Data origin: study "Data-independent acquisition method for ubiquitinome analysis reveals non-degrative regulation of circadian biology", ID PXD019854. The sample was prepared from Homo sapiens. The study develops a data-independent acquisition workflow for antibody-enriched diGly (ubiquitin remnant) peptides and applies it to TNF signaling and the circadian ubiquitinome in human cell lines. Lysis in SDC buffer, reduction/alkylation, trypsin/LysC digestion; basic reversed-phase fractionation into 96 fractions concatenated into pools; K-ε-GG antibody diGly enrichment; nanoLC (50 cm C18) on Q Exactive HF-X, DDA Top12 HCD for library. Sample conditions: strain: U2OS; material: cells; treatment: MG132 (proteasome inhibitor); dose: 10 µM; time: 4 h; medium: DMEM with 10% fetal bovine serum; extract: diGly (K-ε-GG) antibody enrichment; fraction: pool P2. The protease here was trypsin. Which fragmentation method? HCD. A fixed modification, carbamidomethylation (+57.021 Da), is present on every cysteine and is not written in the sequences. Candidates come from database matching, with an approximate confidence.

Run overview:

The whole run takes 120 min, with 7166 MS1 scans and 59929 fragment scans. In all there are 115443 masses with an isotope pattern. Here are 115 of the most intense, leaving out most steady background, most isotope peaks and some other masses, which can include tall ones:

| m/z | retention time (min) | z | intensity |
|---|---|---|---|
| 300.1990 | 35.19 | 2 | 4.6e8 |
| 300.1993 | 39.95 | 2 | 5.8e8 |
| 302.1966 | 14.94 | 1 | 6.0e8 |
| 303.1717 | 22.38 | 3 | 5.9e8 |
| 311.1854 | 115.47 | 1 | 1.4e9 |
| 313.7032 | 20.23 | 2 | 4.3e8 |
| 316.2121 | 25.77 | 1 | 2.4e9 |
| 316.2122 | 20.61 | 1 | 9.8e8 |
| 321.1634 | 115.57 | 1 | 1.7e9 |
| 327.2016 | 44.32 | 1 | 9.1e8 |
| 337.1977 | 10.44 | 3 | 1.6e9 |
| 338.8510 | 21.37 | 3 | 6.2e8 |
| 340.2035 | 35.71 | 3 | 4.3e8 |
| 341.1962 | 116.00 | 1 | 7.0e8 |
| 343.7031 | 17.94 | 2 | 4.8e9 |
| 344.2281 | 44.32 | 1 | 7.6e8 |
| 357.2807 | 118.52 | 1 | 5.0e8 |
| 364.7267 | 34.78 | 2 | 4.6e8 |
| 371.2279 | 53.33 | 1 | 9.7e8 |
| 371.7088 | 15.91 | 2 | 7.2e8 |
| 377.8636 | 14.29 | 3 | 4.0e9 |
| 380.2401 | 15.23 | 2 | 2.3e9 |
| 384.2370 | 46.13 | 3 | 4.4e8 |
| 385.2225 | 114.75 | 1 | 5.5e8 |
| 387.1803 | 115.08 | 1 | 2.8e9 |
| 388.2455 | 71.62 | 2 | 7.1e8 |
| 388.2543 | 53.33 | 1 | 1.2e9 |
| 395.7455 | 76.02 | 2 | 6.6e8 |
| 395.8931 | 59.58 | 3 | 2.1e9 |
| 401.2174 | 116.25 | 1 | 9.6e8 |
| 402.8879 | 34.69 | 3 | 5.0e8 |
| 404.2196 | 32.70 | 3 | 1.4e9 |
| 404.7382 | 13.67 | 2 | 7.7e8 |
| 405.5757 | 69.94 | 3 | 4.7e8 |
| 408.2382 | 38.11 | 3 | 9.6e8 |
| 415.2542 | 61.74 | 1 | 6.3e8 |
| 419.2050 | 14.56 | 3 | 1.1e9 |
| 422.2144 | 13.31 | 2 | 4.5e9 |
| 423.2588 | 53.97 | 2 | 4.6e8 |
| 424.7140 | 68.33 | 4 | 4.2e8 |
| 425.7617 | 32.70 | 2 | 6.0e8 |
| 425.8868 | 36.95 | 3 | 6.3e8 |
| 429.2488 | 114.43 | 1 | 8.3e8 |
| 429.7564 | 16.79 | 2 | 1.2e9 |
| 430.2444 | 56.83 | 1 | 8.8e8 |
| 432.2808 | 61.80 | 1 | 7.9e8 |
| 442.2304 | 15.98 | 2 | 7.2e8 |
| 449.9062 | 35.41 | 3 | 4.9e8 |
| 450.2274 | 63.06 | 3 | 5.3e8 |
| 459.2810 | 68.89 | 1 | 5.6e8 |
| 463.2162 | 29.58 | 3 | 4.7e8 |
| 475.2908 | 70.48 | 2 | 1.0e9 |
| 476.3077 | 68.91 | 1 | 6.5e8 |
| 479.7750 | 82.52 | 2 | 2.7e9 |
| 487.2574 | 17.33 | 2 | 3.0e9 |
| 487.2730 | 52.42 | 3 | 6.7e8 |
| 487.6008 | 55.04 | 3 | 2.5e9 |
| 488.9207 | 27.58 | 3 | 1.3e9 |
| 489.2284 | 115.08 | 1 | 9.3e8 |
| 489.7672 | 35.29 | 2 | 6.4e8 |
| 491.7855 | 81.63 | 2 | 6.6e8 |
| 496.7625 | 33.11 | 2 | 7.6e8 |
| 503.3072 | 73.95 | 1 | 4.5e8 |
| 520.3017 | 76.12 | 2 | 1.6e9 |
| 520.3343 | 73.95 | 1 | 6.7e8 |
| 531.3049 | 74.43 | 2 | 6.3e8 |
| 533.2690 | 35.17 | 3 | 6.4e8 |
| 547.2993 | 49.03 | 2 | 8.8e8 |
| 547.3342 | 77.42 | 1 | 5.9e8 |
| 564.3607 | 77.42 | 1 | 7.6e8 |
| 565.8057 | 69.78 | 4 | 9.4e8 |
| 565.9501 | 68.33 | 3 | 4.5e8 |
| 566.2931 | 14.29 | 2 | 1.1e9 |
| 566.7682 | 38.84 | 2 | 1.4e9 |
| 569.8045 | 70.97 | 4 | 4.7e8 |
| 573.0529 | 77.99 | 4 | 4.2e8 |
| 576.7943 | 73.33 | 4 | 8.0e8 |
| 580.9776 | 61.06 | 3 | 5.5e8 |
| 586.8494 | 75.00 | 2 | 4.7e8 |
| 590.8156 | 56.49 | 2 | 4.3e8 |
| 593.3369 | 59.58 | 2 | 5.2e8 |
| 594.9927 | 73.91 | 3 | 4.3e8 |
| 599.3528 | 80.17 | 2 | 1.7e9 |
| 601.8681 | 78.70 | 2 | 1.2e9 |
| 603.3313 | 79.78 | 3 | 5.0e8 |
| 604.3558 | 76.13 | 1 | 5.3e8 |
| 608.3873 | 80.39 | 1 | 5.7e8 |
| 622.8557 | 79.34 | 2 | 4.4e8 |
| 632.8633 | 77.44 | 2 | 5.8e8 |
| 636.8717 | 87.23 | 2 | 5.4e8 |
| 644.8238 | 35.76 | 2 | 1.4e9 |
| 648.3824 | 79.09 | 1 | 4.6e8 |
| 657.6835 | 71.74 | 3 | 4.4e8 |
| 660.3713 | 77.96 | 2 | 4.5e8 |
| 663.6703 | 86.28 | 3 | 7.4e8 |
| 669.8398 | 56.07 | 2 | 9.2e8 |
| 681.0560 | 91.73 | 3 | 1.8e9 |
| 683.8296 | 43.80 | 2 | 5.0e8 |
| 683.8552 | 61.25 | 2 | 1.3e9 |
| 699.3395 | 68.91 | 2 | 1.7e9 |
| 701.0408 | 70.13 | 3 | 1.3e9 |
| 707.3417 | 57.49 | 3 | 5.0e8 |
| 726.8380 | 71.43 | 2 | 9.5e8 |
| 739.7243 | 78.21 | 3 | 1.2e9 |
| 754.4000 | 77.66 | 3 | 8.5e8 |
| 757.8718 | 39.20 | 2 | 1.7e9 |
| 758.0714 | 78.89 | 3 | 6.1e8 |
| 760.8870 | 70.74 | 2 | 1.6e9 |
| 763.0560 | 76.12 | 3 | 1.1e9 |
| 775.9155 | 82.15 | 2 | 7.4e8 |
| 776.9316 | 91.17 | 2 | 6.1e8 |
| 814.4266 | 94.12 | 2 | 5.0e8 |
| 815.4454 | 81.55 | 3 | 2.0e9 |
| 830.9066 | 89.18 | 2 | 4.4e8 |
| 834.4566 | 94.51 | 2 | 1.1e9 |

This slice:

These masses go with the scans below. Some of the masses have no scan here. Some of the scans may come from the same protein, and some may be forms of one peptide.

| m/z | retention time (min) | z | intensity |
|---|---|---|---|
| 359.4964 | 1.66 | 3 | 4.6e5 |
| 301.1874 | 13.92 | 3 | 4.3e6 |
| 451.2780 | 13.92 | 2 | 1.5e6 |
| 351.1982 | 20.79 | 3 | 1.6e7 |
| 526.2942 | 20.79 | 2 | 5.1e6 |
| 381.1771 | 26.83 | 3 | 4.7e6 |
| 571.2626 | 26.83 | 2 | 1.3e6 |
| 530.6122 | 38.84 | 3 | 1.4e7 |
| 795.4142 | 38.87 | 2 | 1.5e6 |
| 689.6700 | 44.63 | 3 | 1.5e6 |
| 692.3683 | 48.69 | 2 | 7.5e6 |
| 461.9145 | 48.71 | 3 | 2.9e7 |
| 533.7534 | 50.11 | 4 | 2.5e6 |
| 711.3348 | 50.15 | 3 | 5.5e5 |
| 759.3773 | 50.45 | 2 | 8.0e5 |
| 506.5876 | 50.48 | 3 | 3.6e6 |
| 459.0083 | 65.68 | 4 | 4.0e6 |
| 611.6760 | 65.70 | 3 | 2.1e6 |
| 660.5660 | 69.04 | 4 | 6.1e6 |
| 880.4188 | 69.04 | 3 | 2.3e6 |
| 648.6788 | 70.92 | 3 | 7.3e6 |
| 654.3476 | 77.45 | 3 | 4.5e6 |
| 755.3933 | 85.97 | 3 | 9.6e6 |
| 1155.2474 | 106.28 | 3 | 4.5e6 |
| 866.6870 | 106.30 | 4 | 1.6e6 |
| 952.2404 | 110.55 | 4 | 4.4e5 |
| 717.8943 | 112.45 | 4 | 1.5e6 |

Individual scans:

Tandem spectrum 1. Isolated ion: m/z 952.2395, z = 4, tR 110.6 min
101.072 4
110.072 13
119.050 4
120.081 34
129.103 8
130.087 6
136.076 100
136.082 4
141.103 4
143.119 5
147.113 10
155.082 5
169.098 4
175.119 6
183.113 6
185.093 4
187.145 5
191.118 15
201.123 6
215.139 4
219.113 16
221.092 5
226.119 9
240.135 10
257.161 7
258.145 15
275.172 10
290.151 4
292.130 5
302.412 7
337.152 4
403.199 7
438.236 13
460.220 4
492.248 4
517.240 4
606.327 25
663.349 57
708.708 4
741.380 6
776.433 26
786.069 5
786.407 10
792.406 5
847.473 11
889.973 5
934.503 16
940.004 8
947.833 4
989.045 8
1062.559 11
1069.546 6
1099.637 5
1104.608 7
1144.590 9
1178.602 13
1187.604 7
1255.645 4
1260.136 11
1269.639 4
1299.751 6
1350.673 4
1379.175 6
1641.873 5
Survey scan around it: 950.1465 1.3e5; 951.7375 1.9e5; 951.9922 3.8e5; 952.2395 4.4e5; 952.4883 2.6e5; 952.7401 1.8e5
Fragment ions: nothing assigned
Interpretation: unknown

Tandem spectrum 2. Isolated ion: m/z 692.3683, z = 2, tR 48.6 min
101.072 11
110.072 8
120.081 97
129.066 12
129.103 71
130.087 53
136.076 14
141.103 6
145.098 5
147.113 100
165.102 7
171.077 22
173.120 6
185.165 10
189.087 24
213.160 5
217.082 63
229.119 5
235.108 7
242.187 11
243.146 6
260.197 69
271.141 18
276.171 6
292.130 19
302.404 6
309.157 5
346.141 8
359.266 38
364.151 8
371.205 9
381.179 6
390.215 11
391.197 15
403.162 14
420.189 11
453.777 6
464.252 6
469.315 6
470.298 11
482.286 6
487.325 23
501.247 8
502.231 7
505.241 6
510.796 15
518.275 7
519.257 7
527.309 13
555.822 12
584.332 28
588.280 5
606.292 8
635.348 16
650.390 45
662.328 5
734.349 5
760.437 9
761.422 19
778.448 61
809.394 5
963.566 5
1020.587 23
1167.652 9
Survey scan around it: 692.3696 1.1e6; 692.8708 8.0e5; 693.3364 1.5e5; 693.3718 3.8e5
Fragment ions:
- 147.113: y1
- 260.197: y2
- 359.266: y3
- 487.325: y4
- 650.390: y5
- 778.448: y6
- 1020.587: y7
- 510.796: y7^2
- 1167.652: y8
- 584.332: y8^2
- 217.082: b2
- 364.151: b3
- 606.292: b4
- 734.349: b5
- 129.103: y1-18
- 130.087: y1-17
- 242.187: y2-18
- 469.315: y4-18
- 470.298: y4-17
- 761.422: y6-17
- 346.141: b3-18
- 588.280: b4-18
- 189.087: a2
- 185.165: internal-VL-28
- 213.160: internal-VL
- 292.130: internal-QY
- 371.205: internal-K(gg)Q
- 390.215: internal-FK(gg)
- 391.197: internal-YQV
- 420.189: internal-QYQ
- 505.241: internal-DFK(gg)
- 518.275: internal-FK(gg)Q
- 519.257: internal-QYQV
- 662.328: internal-K(gg)QYQ
- 101.072: Imm-Q
- 120.081: Imm-F
- 136.076: Imm-Y
Interpretation: TDFK(gg)QYQVLK
Assignment confidence: 0.99
From: Pre-mRNA-processing-splicing factor 8 (PRPF8, Q6P2Q9)

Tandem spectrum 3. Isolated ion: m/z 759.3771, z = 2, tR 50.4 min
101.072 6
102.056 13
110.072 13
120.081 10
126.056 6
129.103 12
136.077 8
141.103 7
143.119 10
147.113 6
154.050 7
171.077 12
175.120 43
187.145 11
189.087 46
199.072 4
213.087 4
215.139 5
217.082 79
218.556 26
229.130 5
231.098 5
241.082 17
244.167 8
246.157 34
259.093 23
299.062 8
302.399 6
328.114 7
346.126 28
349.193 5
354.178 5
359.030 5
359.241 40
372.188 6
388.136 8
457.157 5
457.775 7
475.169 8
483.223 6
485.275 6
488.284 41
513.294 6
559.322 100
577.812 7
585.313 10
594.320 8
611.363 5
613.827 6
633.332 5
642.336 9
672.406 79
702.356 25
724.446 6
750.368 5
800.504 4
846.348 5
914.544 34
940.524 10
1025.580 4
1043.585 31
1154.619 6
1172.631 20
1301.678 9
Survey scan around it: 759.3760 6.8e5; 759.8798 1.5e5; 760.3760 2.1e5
Fragment ions:
- 175.120: y1
- 246.157: y2
- 359.241: y3
- 488.284: y4
- 559.322: y5
- 672.406: y6
- 914.544: y7
- 457.775: y7^2
- 1043.585: y8
- 1172.631: y9
- 1301.678: y10
- 217.082: b2
- 346.126: b3
- 475.169: b4
- 846.348: b6
- 229.130: y2-17
- 1025.580: y8-18
- 513.294: y8-18^2
- 1154.619: y9-18
- 577.812: y9-18^2
- 642.336: y10-18^2
- 199.072: b2-18
- 328.114: b3-18
- 457.157: b4-18
- 189.087: a2
- 750.368: precursor-18^2
- 231.098: internal-EE-28
- 241.082: internal-EE-18
- 259.093: internal-EE
- 354.178: internal-EK(gg)-18
- 372.188: internal-EK(gg)
- 388.136: internal-EEE
- 485.275: internal-EK(gg)L
- 102.056: Imm-E
Interpretation: SEEEEK(gg)LAELAR
Assignment confidence: 0.99
From: HAUS augmin-like complex subunit 7 (HAUS7, Q99871)

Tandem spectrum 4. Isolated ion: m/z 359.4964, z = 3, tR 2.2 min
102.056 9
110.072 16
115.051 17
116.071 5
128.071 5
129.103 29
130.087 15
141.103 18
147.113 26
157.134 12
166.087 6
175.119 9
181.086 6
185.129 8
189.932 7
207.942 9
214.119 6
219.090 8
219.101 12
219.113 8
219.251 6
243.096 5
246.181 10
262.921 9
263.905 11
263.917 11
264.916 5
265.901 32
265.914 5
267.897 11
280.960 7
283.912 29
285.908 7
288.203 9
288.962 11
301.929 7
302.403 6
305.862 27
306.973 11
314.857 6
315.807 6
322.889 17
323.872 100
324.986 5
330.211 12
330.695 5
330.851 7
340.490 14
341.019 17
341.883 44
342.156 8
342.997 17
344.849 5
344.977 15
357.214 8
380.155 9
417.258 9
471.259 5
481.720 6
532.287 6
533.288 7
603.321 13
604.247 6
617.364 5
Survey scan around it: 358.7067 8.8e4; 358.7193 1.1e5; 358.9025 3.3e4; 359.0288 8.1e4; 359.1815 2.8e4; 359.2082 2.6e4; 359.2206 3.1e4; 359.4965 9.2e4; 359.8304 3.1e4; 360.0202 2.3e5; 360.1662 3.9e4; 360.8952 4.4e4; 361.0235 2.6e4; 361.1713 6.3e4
Fragment ions: nothing assigned
Interpretation: no peptide assigned

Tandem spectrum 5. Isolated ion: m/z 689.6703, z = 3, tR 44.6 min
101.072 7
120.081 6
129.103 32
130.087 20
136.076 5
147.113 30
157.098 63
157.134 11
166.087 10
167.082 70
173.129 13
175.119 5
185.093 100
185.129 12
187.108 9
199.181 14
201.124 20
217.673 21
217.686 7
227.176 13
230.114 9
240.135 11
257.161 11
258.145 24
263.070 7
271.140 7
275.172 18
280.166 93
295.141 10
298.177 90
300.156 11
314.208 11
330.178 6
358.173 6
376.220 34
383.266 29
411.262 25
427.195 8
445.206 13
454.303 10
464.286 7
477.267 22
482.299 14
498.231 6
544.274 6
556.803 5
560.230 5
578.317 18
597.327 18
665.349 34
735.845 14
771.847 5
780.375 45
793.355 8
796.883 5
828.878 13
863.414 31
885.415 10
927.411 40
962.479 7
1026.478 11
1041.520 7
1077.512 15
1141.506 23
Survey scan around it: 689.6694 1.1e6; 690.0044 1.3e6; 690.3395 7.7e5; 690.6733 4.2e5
Fragment ions:
- 147.113: y1
- 275.172: y2
- 376.220: y3
- 477.267: y4
- 578.317: y5
- 665.349: y6
- 780.375: y7
- 927.411: y8
- 1026.478: y9
- 1141.506: y10
- 735.845: y12^2
- 793.355: y13^2
- 828.878: y14^2
- 885.415: y15^2
- 185.093: b2
- 298.177: b3
- 411.262: b4
- 482.299: b5
- 597.327: b6
- 1041.520: b9
- 129.103: y1-18
- 130.087: y1-17
- 257.161: y2-18
- 258.145: y2-17
- 863.414: y8-64
- 962.479: y9-64
- 1077.512: y10-64
- 167.082: b2-18
- 280.166: b3-18
- 464.286: b5-18
- 157.098: a2
- 383.266: a4
- 454.303: a5
- 157.134: internal-LA-28
- 173.129: internal-SL-28
- 185.129: internal-LA
- 199.181: internal-LL-28
- 201.124: internal-SL
- 227.176: internal-LL
- 230.114: internal-TQ
- 263.070: internal-M(ox)D
- 300.156: internal-LAD
- 314.208: internal-SLL
- 330.178: internal-SK(gg)
- 358.173: internal-K(gg)D
- 427.195: internal-DSK(gg)-18
- 445.206: internal-DSK(gg)
- 544.274: internal-SK(gg)DV
- 560.230: internal-DSK(gg)D
- 101.072: Imm-Q
Interpretation: PSLLADSK(gg)DVM(ox)DSTTTQK
Assignment confidence: 0.99
From: Pre-mRNA-processing-splicing factor 8 (PRPF8, Q6P2Q9)

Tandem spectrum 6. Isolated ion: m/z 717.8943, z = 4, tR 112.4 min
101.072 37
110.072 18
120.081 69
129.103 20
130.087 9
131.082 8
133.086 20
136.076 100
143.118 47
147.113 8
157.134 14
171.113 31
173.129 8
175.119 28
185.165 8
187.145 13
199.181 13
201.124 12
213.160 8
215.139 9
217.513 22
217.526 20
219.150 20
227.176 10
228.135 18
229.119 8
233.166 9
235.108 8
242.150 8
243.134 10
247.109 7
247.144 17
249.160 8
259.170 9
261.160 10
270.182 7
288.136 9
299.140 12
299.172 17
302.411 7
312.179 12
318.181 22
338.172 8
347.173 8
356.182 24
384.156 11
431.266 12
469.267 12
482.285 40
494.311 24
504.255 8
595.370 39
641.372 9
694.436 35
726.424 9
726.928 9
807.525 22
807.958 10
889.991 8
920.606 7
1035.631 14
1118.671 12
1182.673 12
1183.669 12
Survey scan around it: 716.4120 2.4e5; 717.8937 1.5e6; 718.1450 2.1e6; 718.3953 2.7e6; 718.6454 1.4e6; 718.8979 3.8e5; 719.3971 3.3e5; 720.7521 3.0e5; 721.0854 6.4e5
Fragment ions:
- 175.119: y1
- 312.179: y2
- 482.285: y4
- 595.370: y5
- 694.436: y6
- 807.525: y7
- 920.606: y8
- 1035.631: y9
- 1182.673: y10
- 641.372: y11^2
- 726.424: y13^2
- 807.958: y14^2
- 171.113: b2
- 299.172: b3
- 1118.671: y10-64
- 143.118: a2
- 185.165: internal-IV-28
- 199.181: internal-LL-28
- 201.124: internal-DL-28
- 213.160: internal-IV
- 227.176: internal-LL
- 228.135: internal-VQ
- 229.119: internal-DL
- 233.166: internal-FI-28
- 235.108: internal-SF
- 242.150: internal-LQ
- 247.109: internal-VM(ox)
- 261.160: internal-FI
- 270.182: internal-GLV
- 347.173: internal-QFA
- 384.156: internal-YYG
- 101.072: Imm-Q
- 110.072: Imm-H
- 120.081: Imm-F
- 136.076: Imm-Y
- 726.928: y13^2 13C
- 1183.669: y10 13C
Interpretation: GLQFASFIVQYYGLVM(ox)DLLVLGLHR
Assignment confidence: 0.99
From: Pre-mRNA-processing-splicing factor 8 (PRPF8, Q6P2Q9)

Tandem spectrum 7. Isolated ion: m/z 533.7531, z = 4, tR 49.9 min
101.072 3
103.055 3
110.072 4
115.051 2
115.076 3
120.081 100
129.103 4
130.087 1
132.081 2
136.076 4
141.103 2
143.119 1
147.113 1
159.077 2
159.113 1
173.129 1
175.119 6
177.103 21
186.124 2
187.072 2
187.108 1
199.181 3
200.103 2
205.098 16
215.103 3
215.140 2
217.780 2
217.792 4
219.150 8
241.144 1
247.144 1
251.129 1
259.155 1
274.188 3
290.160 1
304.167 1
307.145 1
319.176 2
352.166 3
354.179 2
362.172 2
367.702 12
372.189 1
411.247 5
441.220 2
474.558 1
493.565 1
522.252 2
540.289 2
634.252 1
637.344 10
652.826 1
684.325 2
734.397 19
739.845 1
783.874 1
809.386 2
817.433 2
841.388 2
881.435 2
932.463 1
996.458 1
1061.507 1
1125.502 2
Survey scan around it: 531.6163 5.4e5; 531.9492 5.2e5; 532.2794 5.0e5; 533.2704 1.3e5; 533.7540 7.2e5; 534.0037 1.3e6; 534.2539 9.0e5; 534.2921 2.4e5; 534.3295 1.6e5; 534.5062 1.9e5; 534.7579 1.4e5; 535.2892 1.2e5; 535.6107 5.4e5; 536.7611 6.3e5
Fragment ions:
- 175.119: y1
- 274.188: y2
- 411.247: y3
- 540.289: y4
- 637.344: y5
- 319.176: y5^2
- 734.397: y6
- 367.702: y6^2
- 881.435: y7
- 441.220: y7^2
- 996.458: y8
- 1125.502: y9
- 684.325: y10^2
- 783.874: y12^2
- 841.388: y13^2
- 205.098: b2
- 352.166: b3
- 817.433: y7-64
- 932.463: y8-64
- 1061.507: y9-64
- 739.845: y11-17^2
- 809.386: y13-64^2
- 177.103: a2
- 159.077: internal-DA-28
- 187.072: internal-DA
- 187.108: internal-VD-28
- 200.103: internal-AQ
- 215.103: internal-VD
- 219.150: internal-FV-28
- 247.144: internal-FV
- 304.167: internal-GFV
- 354.179: internal-K(gg)E-18
- 362.172: internal-FVD
- 372.189: internal-K(gg)E
- 634.252: internal-K(gg)EDM(ox)
- 101.072: Imm-Q
- 110.072: Imm-H
- 120.081: Imm-F
Interpretation: FGFVDAQK(gg)EDM(ox)PPEHVR
Assignment confidence: 0.99
From: Pre-mRNA-processing-splicing factor 8 (PRPF8, Q6P2Q9)

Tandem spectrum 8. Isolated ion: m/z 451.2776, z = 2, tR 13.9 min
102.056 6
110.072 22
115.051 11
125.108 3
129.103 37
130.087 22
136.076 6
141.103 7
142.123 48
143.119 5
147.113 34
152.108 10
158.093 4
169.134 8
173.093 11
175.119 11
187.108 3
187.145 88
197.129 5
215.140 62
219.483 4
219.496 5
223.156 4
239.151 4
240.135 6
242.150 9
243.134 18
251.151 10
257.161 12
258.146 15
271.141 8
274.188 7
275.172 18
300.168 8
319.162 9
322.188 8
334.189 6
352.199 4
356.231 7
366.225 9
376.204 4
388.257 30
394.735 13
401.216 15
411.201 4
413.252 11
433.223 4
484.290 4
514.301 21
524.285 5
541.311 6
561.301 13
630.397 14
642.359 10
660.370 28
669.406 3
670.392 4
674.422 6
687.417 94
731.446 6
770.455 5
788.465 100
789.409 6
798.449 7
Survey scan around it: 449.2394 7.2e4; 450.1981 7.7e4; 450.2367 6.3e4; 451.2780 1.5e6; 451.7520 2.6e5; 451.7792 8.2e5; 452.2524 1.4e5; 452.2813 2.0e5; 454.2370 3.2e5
Fragment ions:
- 147.113: y1
- 275.172: y2
- 388.257: y3
- 630.397: y4
- 687.417: y5
- 788.465: y6
- 394.735: y6^2
- 215.140: b2
- 514.301: b4
- 129.103: y1-18
- 130.087: y1-17
- 257.161: y2-18
- 258.146: y2-17
- 670.392: y5-17
- 770.455: y6-18
- 197.129: b2-18
- 187.145: a2
- 242.150: internal-LQ
- 300.168: internal-GK(gg)
- 356.231: internal-K(gg)L
- 401.216: internal-TGK(gg)
- 413.252: internal-GK(gg)L
- 484.290: internal-K(gg)LQ
- 541.311: internal-GK(gg)LQ
Interpretation: ITGK(gg)LQK
Assignment confidence: 0.99
From: Sodium-dependent phosphate transporter 2 (SLC20A2, Q08357)

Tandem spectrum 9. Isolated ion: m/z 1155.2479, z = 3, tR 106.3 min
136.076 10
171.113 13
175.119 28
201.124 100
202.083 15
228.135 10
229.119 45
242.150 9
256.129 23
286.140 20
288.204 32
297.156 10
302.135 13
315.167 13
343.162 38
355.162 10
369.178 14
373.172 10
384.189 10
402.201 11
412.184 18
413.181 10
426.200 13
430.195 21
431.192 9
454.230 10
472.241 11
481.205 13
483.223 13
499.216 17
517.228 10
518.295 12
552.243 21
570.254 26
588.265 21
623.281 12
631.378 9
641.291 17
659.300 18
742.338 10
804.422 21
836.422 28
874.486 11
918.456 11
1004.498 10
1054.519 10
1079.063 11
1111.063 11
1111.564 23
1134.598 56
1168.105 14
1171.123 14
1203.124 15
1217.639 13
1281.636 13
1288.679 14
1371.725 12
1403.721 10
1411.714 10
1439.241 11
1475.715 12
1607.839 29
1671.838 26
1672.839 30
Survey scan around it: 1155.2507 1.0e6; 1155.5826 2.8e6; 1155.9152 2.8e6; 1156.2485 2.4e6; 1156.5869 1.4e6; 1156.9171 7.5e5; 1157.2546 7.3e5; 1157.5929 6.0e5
Fragment ions:
- 175.119: y1
- 288.204: y2
- 518.295: y4
- 631.378: y5
- 874.486: y7
- 1134.598: y9
- 1281.636: y10
- 1475.715: y12
- 1671.838: y14
- 836.422: y14^2
- 1054.519: y18^2
- 1111.063: y19^2
- 1203.124: y21^2
- 229.119: b2
- 286.140: b3
- 343.162: b4
- 430.195: b5
- 517.228: b6
- 588.265: b7
- 659.300: b8
- 1217.639: y10-64
- 1411.714: y12-64
- 1607.839: y14-64
- 804.422: y14-64^2
- 1079.063: y19-64^2
- 1171.123: y21-64^2
- 412.184: b5-18
- 499.216: b6-18
- 570.254: b7-18
- 641.291: b8-18
- 742.338: b9-18
- 201.124: a2
- 315.167: a4
- 402.201: a5
- 171.113: internal-LG
- 202.083: internal-GGS
- 228.135: internal-LGG
- 242.150: internal-AVA
- 302.135: internal-ATE
- 373.172: internal-AATE
- 136.076: Imm-Y
- 1111.564: y19^2 13C
- 1672.839: y14 13C
Interpretation: DLGGSSAATEAVAILTATYPVGHM(ox)PYGWLTEIR
Assignment confidence: 0.99
From: Mineralization regulator ANKH (ANKH, Q9HCJ1)

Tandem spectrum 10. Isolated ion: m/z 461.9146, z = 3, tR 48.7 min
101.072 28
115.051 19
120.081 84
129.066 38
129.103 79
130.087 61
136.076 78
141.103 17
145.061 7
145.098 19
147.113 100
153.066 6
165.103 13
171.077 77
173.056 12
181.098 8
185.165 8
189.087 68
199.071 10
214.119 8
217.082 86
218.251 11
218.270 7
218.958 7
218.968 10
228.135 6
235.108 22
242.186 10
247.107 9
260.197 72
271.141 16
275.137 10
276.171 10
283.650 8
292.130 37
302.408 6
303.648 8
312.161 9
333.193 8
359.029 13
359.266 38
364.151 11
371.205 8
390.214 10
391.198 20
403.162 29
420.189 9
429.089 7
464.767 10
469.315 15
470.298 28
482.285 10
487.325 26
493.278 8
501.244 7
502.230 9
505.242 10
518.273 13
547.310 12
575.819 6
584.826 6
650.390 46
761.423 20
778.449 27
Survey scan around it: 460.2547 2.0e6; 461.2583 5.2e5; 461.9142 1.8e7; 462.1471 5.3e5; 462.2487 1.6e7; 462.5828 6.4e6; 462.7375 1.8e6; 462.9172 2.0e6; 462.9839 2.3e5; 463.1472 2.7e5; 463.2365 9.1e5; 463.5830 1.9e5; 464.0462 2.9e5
The same neutral mass as scan 2, at another charge and at about the same time. Shared peaks include that scan's b2, b3, y1, y2, y3, y4, y5 and y6.
Fragment ions:
- 147.113: y1
- 260.197: y2
- 359.266: y3
- 487.325: y4
- 650.390: y5
- 778.449: y6
- 217.082: b2
- 364.151: b3
- 303.648: b4^2
- 129.103: y1-18
- 130.087: y1-17
- 242.186: y2-18
- 469.315: y4-18
- 470.298: y4-17
- 761.423: y6-17
- 575.819: y8-17^2
- 199.071: b2-18
- 189.087: a2
- 228.135: internal-QV
- 292.130: internal-QY
- 371.205: internal-K(gg)Q
- 390.214: internal-FK(gg)
- 391.198: internal-YQV
- 420.189: internal-QYQ
- 505.242: internal-DFK(gg)
- 518.273: internal-FK(gg)Q
- 101.072: Imm-Q
- 120.081: Imm-F
- 136.076: Imm-Y
Interpretation: TDFK(gg)QYQVLK
Assignment confidence: 0.99
From: Pre-mRNA-processing-splicing factor 8 (PRPF8, Q6P2Q9)

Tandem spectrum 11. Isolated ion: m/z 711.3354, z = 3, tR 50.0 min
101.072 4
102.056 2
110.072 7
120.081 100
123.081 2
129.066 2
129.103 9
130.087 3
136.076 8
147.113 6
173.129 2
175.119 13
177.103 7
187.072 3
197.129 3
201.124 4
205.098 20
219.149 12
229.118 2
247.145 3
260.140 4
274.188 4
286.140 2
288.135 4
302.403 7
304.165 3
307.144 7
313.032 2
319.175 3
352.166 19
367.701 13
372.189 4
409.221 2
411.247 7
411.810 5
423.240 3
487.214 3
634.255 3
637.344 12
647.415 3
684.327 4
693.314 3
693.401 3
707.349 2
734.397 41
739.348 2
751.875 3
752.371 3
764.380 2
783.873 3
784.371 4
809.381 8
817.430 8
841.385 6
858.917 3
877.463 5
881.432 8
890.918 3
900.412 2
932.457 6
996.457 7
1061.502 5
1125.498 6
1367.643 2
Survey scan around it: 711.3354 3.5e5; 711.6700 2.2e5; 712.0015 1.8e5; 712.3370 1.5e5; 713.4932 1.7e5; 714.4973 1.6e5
The same neutral mass as scan 7, at another charge and at about the same time. Recurring here: that scan's y6, y6^2, y7, y8, y9, y10^2, y12^2 and y13^2.
Fragment ions:
- 175.119: y1
- 274.188: y2
- 411.247: y3
- 637.344: y5
- 319.175: y5^2
- 734.397: y6
- 367.701: y6^2
- 881.432: y7
- 996.457: y8
- 1125.498: y9
- 1367.643: y10
- 684.327: y10^2
- 783.873: y12^2
- 841.385: y13^2
- 890.918: y14^2
- 205.098: b2
- 352.166: b3
- 817.430: y7-64
- 932.457: y8-64
- 1061.502: y9-64
- 739.348: y11-18^2
- 751.875: y12-64^2
- 809.381: y13-64^2
- 858.917: y14-64^2
- 177.103: a2
- 187.072: internal-DA
- 219.149: internal-FV-28
- 247.145: internal-FV
- 286.140: internal-VDA
- 304.165: internal-GFV
- 372.189: internal-K(gg)E
- 487.214: internal-K(gg)ED
- 634.255: internal-K(gg)EDM(ox)
- 101.072: Imm-Q
- 102.056: Imm-E
- 110.072: Imm-H
- 120.081: Imm-F
- 752.371: y12-64^2 13C
- 784.371: y12^2 13C
Interpretation: FGFVDAQK(gg)EDM(ox)PPEHVR
Assignment confidence: 0.99
From: Pre-mRNA-processing-splicing factor 8 (PRPF8, Q6P2Q9)

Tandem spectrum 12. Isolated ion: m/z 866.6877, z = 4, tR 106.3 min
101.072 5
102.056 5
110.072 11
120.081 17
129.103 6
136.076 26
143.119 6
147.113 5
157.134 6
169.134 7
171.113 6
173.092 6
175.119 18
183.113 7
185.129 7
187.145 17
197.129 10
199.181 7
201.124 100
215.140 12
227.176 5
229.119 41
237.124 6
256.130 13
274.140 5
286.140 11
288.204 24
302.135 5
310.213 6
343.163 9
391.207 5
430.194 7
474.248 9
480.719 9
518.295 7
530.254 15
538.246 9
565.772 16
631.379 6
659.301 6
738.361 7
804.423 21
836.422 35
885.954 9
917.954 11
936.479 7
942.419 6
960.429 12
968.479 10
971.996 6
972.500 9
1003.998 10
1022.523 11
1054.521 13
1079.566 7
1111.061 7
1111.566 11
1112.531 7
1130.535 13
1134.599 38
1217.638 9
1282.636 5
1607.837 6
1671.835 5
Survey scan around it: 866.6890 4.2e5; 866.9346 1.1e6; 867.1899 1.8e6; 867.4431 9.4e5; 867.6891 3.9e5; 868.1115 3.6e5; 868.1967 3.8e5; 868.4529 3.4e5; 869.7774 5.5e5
Same neutral mass as scan 9, in a different charge state and at about the same time. Shared peaks include that scan's y2, y4, y5, y9, y14, y14^2, y18^2 and y19^2.
Fragment ions:
- 175.119: y1
- 288.204: y2
- 518.295: y4
- 631.379: y5
- 1134.599: y9
- 738.361: y12^2
- 1671.835: y14
- 836.422: y14^2
- 917.954: y15^2
- 968.479: y16^2
- 1003.998: y17^2
- 1054.521: y18^2
- 1111.061: y19^2
- 229.119: b2
- 286.140: b3
- 343.163: b4
- 430.194: b5
- 659.301: b8
- 960.429: b11
- 1130.535: b13
- 1217.638: y10-64
- 1607.837: y14-64
- 804.423: y14-64^2
- 885.954: y15-64^2
- 936.479: y16-64^2
- 971.996: y17-64^2
- 1022.523: y18-64^2
- 942.419: b11-18
- 1112.531: b13-18
- 201.124: a2
- 143.119: internal-LG-28
- 157.134: internal-AI-28
- 169.134: internal-PV-28
- 171.113: internal-LG
- 173.092: internal-AT
- 185.129: internal-AI
- 187.145: internal-LT-28
- 197.129: internal-PV
- 199.181: internal-IL-28
- 215.140: internal-LT
- 227.176: internal-IL
- 256.130: internal-TAT-18
- 274.140: internal-TAT
- 302.135: internal-ATE
- 391.207: internal-PVGH
- 538.246: internal-PVGHM(ox)
- 102.056: Imm-E
- 110.072: Imm-H
- 136.076: Imm-Y
- 972.500: y17-64^2 13C
- 1111.566: y19^2 13C
Interpretation: DLGGSSAATEAVAILTATYPVGHM(ox)PYGWLTEIR
Assignment confidence: 0.99
From: Mineralization regulator ANKH (ANKH, Q9HCJ1)

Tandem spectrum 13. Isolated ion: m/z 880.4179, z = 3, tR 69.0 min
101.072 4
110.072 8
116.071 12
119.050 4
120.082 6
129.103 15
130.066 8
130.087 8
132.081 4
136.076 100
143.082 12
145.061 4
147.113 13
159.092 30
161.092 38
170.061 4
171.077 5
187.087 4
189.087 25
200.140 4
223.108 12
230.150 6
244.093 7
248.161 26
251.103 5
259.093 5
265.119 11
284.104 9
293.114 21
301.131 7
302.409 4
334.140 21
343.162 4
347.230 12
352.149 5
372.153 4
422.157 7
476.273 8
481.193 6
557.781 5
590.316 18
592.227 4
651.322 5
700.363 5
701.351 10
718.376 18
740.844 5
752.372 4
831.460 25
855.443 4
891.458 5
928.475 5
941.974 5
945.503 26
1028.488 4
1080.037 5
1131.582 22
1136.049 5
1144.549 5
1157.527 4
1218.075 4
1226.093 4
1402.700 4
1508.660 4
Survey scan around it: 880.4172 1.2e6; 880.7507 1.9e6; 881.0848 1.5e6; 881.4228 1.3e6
Fragment ions:
- 147.113: y1
- 248.161: y2
- 347.230: y3
- 476.273: y4
- 590.316: y5
- 718.376: y6
- 831.460: y7
- 945.503: y8
- 1131.582: y9
- 1402.700: y12
- 891.458: y14^2
- 941.974: y15^2
- 1080.037: y17^2
- 1144.549: y18^2
- 1226.093: y19^2
- 189.087: b2
- 352.149: b3
- 481.193: b4
- 1508.660: b12
- 129.103: y1-18
- 130.087: y1-17
- 230.150: y2-18
- 116.071: y2-17^2
- 700.363: y6-18
- 701.351: y6-17
- 928.475: y8-17
- 557.781: y9-17^2
- 1136.049: y18-17^2
- 171.077: b2-18
- 334.140: b3-18
- 592.227: b5-18
- 161.092: a2
- 223.108: internal-SY-28
- 244.093: internal-NE
- 251.103: internal-SY
- 259.093: internal-EE
- 265.119: internal-YE-28
- 293.114: internal-YE
- 301.131: internal-WN
- 343.162: internal-NEV
- 372.153: internal-QNE
- 422.157: internal-YEE
- 101.072: Imm-Q
- 110.072: Imm-H
- 120.082: Imm-F
- 136.076: Imm-Y
- 159.092: Imm-W
Interpretation: TSYEEFTHK(gg)DGVWNLQNEVTK
Assignment confidence: 0.99
From: Pre-mRNA-processing-splicing factor 8 (PRPF8, Q6P2Q9)

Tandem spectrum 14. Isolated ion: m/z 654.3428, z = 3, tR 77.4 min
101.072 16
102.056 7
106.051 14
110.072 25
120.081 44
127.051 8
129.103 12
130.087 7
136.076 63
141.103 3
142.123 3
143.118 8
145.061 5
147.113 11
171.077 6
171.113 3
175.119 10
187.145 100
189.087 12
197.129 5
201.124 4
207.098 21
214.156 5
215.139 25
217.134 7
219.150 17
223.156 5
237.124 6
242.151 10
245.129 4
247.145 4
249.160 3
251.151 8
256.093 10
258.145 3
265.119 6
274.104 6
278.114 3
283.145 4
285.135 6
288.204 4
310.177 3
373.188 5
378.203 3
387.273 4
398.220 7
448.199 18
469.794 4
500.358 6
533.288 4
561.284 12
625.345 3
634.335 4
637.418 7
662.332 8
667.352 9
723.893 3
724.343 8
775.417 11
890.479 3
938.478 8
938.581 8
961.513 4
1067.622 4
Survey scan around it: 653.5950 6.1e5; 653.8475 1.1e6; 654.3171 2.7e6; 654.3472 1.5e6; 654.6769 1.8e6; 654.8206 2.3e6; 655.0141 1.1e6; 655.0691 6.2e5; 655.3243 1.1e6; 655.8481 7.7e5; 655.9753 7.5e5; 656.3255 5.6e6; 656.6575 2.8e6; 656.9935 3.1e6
Fragment ions:
- 147.113: y1
- 890.479: y6
- 961.513: y7
- 667.352: y10^2
- 723.893: y11^2
- 145.061: b2
- 274.104: b3
- 129.103: y1-18
- 130.087: y1-17
- 258.145: y2-18
- 127.051: b2-18
- 256.093: b3-18
- 101.072: Imm-Q
- 102.056: Imm-E
- 120.081: Imm-F
Interpretation: GSELQLPFQACLK(gg)VEK
Assignment confidence: 0.90
From: Pre-mRNA-processing-splicing factor 8 (PRPF8, Q6P2Q9)

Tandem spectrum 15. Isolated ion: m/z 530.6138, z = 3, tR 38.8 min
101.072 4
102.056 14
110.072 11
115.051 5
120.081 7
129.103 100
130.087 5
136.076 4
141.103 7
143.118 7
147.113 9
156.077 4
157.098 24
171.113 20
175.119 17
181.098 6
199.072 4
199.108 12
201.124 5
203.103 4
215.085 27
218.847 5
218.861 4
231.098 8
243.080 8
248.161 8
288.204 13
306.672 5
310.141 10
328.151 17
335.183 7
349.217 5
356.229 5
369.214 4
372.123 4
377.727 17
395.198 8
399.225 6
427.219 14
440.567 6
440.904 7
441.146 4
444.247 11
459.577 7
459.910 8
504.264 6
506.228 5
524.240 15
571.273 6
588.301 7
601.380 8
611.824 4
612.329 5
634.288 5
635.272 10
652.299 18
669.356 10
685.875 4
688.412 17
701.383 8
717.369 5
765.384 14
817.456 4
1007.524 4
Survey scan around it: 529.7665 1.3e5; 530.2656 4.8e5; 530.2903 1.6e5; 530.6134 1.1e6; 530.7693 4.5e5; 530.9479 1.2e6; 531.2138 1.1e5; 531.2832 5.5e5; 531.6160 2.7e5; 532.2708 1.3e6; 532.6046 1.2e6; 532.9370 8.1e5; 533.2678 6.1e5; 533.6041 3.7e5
Fragment ions:
- 147.113: y1
- 248.161: y2
- 395.198: y3
- 524.240: y4
- 652.299: y5
- 765.384: y6
- 1007.524: y7
- 504.264: y7^2
- 717.369: y11^2
- 157.098: b2
- 130.087: y1-17
- 506.228: y4-18
- 588.301: y5-64
- 634.288: y5-18
- 635.272: y5-17
- 701.383: y6-64
- 129.103: a2
- 310.141: internal-PTE-18
- 328.151: internal-PTE
- 427.219: internal-VPTE
- 669.356: internal-PTEVK(gg)
- 101.072: Imm-Q
- 102.056: Imm-E
Interpretation: GVPTEVK(gg)IQEM(ox)TK
Assignment confidence: 0.99
From: HAUS augmin-like complex subunit 7 (HAUS7, Q99871)

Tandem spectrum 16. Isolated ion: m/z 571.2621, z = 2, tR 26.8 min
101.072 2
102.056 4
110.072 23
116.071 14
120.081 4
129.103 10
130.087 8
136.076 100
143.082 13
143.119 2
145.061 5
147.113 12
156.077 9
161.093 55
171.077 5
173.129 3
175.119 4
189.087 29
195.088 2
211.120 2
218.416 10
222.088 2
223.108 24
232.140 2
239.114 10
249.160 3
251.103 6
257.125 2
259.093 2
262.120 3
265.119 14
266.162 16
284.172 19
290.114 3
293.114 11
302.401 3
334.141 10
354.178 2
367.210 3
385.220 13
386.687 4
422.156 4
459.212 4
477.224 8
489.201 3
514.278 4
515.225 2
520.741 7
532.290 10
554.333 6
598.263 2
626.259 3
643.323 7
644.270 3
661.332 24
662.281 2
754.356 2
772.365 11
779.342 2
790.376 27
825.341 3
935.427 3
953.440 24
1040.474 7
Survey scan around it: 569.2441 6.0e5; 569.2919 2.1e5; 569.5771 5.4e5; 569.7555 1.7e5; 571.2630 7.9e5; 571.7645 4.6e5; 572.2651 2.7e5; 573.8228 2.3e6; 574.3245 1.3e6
Against scan 13, this peptide measures about 1497.72 Da lighter. Shared peaks include scan 13's b2 and y1. Shifted by that mass, divided by the ion's charge: that scan's y19^2 to 477.224 (y7^2 here).
Fragment ions:
- 147.113: y1
- 284.172: y2
- 385.220: y3
- 532.290: y4
- 661.332: y5
- 790.376: y6
- 953.440: y7
- 477.224: y7^2
- 1040.474: y8
- 520.741: y8^2
- 189.087: b2
- 129.103: y1-18
- 130.087: y1-17
- 266.162: y2-18
- 367.210: y3-18
- 514.278: y4-18
- 643.323: y5-18
- 772.365: y6-18
- 386.687: y6-18^2
- 935.427: y7-18
- 171.077: b2-18
- 334.141: b3-18
- 489.201: b8-18^2
- 161.093: a2
- 211.120: internal-TH-28
- 223.108: internal-SY-28
- 239.114: internal-TH
- 251.103: internal-SY
- 259.093: internal-EE
- 265.119: internal-YE-28
- 293.114: internal-YE
- 422.156: internal-YEE
- 515.225: internal-EFTH
- 102.056: Imm-E
- 110.072: Imm-H
- 120.081: Imm-F
- 136.076: Imm-Y
Interpretation: TSYEEFTHK
Assignment confidence: 0.99
From: Pre-mRNA-processing-splicing factor 8 (PRPF8, Q6P2Q9)

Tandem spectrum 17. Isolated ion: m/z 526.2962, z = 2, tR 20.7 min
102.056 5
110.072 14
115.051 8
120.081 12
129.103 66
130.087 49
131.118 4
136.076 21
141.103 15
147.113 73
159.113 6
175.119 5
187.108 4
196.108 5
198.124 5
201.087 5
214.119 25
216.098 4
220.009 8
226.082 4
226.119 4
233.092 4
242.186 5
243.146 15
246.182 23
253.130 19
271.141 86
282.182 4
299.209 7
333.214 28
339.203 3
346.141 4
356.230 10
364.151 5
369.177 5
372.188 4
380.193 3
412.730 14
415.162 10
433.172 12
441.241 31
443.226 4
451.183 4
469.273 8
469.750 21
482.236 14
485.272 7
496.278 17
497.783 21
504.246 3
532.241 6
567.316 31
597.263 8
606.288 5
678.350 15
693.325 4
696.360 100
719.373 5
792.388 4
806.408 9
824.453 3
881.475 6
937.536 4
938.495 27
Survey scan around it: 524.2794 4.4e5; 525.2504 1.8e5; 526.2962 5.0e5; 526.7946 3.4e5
Fragment ions:
- 147.113: y1
- 246.182: y2
- 333.214: y3
- 496.278: y4
- 567.316: y5
- 696.360: y6
- 938.495: y7
- 469.750: y7^2
- 356.230: b2
- 485.272: b3
- 719.373: b5
- 806.408: b6
- 129.103: y1-18
- 130.087: y1-17
- 678.350: y6-18
- 339.203: b2-17
- 159.113: internal-SV-28
- 187.108: internal-SV
- 201.087: internal-EA
- 346.141: internal-EAY-18
- 364.151: internal-EAY
- 372.188: internal-K(gg)E
- 443.226: internal-K(gg)EA
- 451.183: internal-EAYS
- 606.288: internal-K(gg)EAY
- 102.056: Imm-E
- 136.076: Imm-Y
Interpretation: LK(gg)EAYSVK
Assignment confidence: 0.99
From: Pre-mRNA-processing-splicing factor 8 (PRPF8, Q6P2Q9)

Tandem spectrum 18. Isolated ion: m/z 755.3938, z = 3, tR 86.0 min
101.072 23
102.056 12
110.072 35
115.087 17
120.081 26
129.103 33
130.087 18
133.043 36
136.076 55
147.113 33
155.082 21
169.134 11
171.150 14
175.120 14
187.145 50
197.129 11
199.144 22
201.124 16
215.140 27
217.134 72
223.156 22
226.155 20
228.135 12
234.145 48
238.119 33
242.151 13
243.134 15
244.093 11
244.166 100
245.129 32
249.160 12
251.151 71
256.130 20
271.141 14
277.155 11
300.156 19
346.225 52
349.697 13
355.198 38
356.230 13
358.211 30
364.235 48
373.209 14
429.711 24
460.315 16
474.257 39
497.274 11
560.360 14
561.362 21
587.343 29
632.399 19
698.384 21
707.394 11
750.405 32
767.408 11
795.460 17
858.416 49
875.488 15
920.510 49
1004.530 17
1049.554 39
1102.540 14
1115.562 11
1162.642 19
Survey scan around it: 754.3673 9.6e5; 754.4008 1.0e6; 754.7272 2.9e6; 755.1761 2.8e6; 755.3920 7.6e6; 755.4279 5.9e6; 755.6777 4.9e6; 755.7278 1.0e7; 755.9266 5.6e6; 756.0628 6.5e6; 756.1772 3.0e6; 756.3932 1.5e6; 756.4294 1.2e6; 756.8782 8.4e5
Fragment ions:
- 147.113: y1
- 244.166: y2
- 373.209: y3
- 474.257: y4
- 587.343: y5
- 750.405: y6
- 920.510: y8
- 1049.554: y9
- 1162.642: y10
- 356.230: b2
- 698.384: b5
- 349.697: b5^2
- 858.416: b6
- 429.711: b6^2
- 1102.540: b8
- 129.103: y1-18
- 130.087: y1-17
- 226.155: y2-18
- 355.198: y3-18
- 300.156: internal-LEG
- 358.211: internal-PFL
- 102.056: Imm-E
- 120.081: Imm-F
- 133.043: Imm-C(cam)
- 136.076: Imm-Y
Interpretation: LK(gg)DLNCPFLEGLYITEPK
Assignment confidence: 0.99
From: HAUS augmin-like complex subunit 7 (HAUS7, Q99871)

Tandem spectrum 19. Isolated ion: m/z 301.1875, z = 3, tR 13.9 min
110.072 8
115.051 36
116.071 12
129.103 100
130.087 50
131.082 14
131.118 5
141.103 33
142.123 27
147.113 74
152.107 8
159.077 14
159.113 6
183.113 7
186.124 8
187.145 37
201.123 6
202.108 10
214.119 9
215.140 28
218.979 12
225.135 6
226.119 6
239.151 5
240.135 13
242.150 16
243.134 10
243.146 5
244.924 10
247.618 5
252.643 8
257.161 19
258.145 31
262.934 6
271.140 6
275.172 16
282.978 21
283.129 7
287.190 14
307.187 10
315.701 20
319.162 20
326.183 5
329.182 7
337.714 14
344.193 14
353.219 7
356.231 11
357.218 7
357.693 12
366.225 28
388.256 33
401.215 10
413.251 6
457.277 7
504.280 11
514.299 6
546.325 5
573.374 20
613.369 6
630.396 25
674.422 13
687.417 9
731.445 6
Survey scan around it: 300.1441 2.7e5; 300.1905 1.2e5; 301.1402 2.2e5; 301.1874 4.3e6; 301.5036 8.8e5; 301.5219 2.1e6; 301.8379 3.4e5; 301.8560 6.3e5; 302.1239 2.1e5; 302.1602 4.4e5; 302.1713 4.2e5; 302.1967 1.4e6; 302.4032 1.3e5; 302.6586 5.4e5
The same neutral mass as scan 8, in a different charge state and at about the same time. Shared peaks include scan 8's b2, b4, y1, y2, y3, y4 and y5.
Fragment ions:
- 147.113: y1
- 275.172: y2
- 388.256: y3
- 630.396: y4
- 315.701: y4^2
- 687.417: y5
- 215.140: b2
- 514.299: b4
- 129.103: y1-18
- 130.087: y1-17
- 257.161: y2-18
- 258.145: y2-17
- 613.369: y4-17
- 307.187: y4-17^2
- 187.145: a2
- 401.215: internal-TGK(gg)
- 413.251: internal-GK(gg)L
Interpretation: ITGK(gg)LQK
Assignment confidence: 0.99
From: Sodium-dependent phosphate transporter 2 (SLC20A2, Q08357)

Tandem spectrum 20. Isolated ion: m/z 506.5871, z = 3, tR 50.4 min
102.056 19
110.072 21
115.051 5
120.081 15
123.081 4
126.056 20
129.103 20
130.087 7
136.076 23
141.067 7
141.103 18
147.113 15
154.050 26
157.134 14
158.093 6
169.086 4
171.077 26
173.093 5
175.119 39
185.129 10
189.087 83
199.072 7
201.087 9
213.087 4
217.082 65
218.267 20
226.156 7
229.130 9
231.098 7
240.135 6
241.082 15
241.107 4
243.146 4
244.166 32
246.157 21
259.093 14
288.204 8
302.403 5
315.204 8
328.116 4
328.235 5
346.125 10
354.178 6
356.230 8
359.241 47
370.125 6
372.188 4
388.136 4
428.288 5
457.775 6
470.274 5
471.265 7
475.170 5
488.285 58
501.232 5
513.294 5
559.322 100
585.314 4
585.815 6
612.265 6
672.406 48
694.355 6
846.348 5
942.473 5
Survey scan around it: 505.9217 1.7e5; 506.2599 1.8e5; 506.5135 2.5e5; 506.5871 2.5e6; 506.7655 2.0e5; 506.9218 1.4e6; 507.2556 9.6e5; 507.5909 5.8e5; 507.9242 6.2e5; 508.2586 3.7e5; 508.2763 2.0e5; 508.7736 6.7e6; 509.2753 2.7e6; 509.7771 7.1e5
Same neutral mass as scan 3, in a different charge state and at about the same time. The peaks in common include that scan's b6, y1, y2, y3, y4, y5, y6 and y7^2.
Fragment ions:
- 175.119: y1
- 246.157: y2
- 359.241: y3
- 488.285: y4
- 559.322: y5
- 672.406: y6
- 457.775: y7^2
- 217.082: b2
- 346.125: b3
- 475.170: b4
- 846.348: b6
- 158.093: y1-17
- 229.130: y2-17
- 470.274: y4-18
- 513.294: y8-18^2
- 199.072: b2-18
- 328.116: b3-18
- 189.087: a2
- 157.134: internal-LA-28
- 173.093: internal-AE-28
- 185.129: internal-LA
- 201.087: internal-AE
- 231.098: internal-EE-28
- 241.082: internal-EE-18
- 259.093: internal-EE
- 328.235: internal-K(gg)L-28
- 354.178: internal-EK(gg)-18
- 356.230: internal-K(gg)L
- 370.125: internal-EEE-18
- 372.188: internal-EK(gg)
- 388.136: internal-EEE
- 501.232: internal-EEK(gg)
- 102.056: Imm-E
Interpretation: SEEEEK(gg)LAELAR
Assignment confidence: 0.99
From: HAUS augmin-like complex subunit 7 (HAUS7, Q99871)

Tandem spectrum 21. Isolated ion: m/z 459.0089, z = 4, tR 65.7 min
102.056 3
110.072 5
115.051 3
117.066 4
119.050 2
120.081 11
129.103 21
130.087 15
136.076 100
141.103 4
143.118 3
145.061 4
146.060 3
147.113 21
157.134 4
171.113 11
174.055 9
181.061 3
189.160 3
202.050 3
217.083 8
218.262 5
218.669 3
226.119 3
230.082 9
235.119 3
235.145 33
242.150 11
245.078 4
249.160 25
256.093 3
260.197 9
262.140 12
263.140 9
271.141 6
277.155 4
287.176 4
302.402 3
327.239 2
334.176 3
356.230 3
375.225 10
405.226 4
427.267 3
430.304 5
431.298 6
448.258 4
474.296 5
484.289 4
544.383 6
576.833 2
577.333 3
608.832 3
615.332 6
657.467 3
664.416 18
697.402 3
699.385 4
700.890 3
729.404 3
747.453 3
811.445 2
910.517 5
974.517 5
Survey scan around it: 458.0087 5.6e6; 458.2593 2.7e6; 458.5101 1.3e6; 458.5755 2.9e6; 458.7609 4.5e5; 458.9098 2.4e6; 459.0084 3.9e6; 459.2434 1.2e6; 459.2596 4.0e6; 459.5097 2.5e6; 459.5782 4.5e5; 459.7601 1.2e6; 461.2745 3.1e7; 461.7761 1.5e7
Fragment ions:
- 147.113: y1
- 260.197: y2
- 430.304: y4
- 664.416: y6
- 811.445: y7
- 974.517: y8
- 608.832: y9^2
- 700.890: y11^2
- 729.404: y12^2
- 263.140: b2
- 129.103: y1-18
- 130.087: y1-17
- 747.453: y7-64
- 910.517: y8-64
- 576.833: y9-64^2
- 697.402: y12-64^2
- 235.145: a2
- 143.118: internal-LG-28
- 171.113: internal-LG
- 235.119: internal-PH
- 242.150: internal-LGA
- 249.160: internal-YL-28
- 277.155: internal-YL
- 334.176: internal-YLG
- 356.230: internal-LK(gg)
- 405.226: internal-PHAV
- 427.267: internal-ALK(gg)
- 484.289: internal-GALK(gg)
- 110.072: Imm-H
- 136.076: Imm-Y
- 577.333: y9-64^2 13C
Interpretation: VYLGALK(gg)YM(ox)PHAVLK
Assignment confidence: 0.99
From: Pre-mRNA-processing-splicing factor 8 (PRPF8, Q6P2Q9)

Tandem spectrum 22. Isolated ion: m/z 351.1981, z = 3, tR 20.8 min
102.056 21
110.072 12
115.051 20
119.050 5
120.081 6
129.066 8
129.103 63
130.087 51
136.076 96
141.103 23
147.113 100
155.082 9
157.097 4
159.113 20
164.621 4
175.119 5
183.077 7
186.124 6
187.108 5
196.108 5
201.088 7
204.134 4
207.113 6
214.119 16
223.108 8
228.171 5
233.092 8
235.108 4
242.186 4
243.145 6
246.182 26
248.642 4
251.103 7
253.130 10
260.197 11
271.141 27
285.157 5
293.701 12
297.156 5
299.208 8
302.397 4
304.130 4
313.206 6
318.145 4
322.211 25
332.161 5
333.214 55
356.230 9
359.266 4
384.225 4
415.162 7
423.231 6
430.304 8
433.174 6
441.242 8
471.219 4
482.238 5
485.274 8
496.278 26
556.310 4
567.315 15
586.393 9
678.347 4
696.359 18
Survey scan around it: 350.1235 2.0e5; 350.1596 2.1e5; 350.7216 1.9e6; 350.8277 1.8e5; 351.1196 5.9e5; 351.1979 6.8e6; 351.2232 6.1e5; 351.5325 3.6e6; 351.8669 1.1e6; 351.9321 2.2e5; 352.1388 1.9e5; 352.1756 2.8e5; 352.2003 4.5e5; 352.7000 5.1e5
Same neutral mass as scan 17, in a different charge state and at about the same time. The peaks in common include that scan's b2, b3, y1, y2, y3, y4, y5 and y6.
Fragment ions:
- 147.113: y1
- 246.182: y2
- 333.214: y3
- 496.278: y4
- 248.642: y4^2
- 567.315: y5
- 696.359: y6
- 356.230: b2
- 485.274: b3
- 556.310: b4
- 129.103: y1-18
- 130.087: y1-17
- 228.171: y2-18
- 678.347: y6-18
- 159.113: internal-SV-28
- 183.077: internal-EA-18
- 187.108: internal-SV
- 201.088: internal-EA
- 207.113: internal-AY-28
- 223.108: internal-YS-28
- 233.092: internal-YS-18
- 235.108: internal-AY
- 251.103: internal-YS
- 102.056: Imm-E
- 136.076: Imm-Y
Interpretation: LK(gg)EAYSVK
Assignment confidence: 0.99
From: Pre-mRNA-processing-splicing factor 8 (PRPF8, Q6P2Q9)

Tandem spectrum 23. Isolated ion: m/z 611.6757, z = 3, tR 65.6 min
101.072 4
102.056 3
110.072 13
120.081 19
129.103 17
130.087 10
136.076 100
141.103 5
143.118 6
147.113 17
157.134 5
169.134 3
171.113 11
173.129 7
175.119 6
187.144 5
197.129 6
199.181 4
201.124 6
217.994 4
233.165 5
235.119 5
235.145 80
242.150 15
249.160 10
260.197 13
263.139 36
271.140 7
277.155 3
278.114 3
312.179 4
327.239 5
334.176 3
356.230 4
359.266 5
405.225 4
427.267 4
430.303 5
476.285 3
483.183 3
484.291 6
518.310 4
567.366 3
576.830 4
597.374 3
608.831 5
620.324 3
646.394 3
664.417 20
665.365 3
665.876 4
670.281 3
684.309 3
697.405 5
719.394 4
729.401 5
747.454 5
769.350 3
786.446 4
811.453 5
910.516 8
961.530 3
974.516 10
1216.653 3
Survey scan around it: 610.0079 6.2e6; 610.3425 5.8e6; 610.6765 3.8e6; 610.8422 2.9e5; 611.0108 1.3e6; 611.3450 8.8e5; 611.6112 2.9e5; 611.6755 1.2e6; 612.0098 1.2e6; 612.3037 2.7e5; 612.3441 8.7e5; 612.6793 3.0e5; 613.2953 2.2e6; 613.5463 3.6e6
The same neutral mass as scan 21, at another charge and at about the same time. Recurring here: that scan's y1, y2, y4, y6, y7, y8, y9^2 and y12^2.
Fragment ions:
- 147.113: y1
- 260.197: y2
- 359.266: y3
- 430.303: y4
- 567.366: y5
- 664.417: y6
- 811.453: y7
- 974.516: y8
- 1216.653: y9
- 608.831: y9^2
- 729.401: y12^2
- 263.139: b2
- 129.103: y1-18
- 130.087: y1-17
- 747.454: y7-64
- 910.516: y8-64
- 576.830: y9-64^2
- 697.405: y12-64^2
- 235.145: a2
- 143.118: internal-LG-28
- 171.113: internal-LG
- 235.119: internal-PH
- 242.150: internal-LGA
- 249.160: internal-YL-28
- 277.155: internal-YL
- 334.176: internal-YLG
- 356.230: internal-LK(gg)
- 405.225: internal-PHAV
- 427.267: internal-ALK(gg)
- 484.291: internal-GALK(gg)
- 518.310: internal-PHAVL
- 110.072: Imm-H
- 136.076: Imm-Y
Interpretation: VYLGALK(gg)YM(ox)PHAVLK
Assignment confidence: 0.99
From: Pre-mRNA-processing-splicing factor 8 (PRPF8, Q6P2Q9)

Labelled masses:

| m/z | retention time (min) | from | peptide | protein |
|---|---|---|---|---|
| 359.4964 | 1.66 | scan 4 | unknown | - |
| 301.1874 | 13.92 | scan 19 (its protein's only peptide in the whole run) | ITGK(gg)LQK | SLC20A2 (rests on one peptide) |
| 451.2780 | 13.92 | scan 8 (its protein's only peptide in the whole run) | ITGK(gg)LQK | SLC20A2 (rests on one peptide) |
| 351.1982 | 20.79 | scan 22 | LK(gg)EAYSVK | PRPF8 |
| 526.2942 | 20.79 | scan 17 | LK(gg)EAYSVK | PRPF8 |
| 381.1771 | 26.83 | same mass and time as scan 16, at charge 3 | TSYEEFTHK | PRPF8 |
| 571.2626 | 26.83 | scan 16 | TSYEEFTHK | PRPF8 |
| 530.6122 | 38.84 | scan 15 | GVPTEVK(gg)IQEM(ox)TK | HAUS7 |
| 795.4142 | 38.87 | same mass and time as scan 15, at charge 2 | GVPTEVK(gg)IQEM(ox)TK | HAUS7 |
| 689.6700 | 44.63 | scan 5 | PSLLADSK(gg)DVM(ox)DSTTTQK | PRPF8 |
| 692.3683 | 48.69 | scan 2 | TDFK(gg)QYQVLK | PRPF8 |
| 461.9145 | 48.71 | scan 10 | TDFK(gg)QYQVLK | PRPF8 |
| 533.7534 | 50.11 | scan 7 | FGFVDAQK(gg)EDM(ox)PPEHVR | PRPF8 |
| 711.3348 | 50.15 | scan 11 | FGFVDAQK(gg)EDM(ox)PPEHVR | PRPF8 |
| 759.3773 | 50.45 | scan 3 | SEEEEK(gg)LAELAR | HAUS7 |
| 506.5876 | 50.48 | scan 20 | SEEEEK(gg)LAELAR | HAUS7 |
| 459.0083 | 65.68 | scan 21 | VYLGALK(gg)YM(ox)PHAVLK | PRPF8 |
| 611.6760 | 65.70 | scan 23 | VYLGALK(gg)YM(ox)PHAVLK | PRPF8 |
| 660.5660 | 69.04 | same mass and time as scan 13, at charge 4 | TSYEEFTHK(gg)DGVWNLQNEVTK | PRPF8 |
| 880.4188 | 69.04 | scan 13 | TSYEEFTHK(gg)DGVWNLQNEVTK | PRPF8 |
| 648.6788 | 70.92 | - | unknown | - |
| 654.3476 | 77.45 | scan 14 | GSELQLPFQACLK(gg)VEK | PRPF8 |
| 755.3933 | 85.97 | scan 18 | LK(gg)DLNCPFLEGLYITEPK | HAUS7 |
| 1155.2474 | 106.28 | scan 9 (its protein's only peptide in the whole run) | DLGGSSAATEAVAILTATYPVGHM(ox)PYGWLTEIR | ANKH (rests on one peptide) |
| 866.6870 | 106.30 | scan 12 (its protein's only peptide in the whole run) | DLGGSSAATEAVAILTATYPVGHM(ox)PYGWLTEIR | ANKH (rests on one peptide) |
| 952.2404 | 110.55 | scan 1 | unknown | - |
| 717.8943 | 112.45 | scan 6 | GLQFASFIVQYYGLVM(ox)DLLVLGLHR | PRPF8 |

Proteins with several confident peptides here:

- Scans 2, 5, 6, 7, 10, 11, 13, 14, 16, 17, 21, 22 and 23: 9 peptides of Pre-mRNA-processing-splicing factor 8 (PRPF8, Q6P2Q9). These scans cover residues 51-67, 87-101, 846-853, 1033-1057, 1202-1222, 1440-1449, 1642-1659 and 1886-1901 of its 2335 residues.
- Scans 3, 15, 18 and 20: 3 peptides of HAUS augmin-like complex subunit 7 (HAUS7, Q99871). These scans cover residues 35-52, 89-101 and 209-220 of its 358 residues.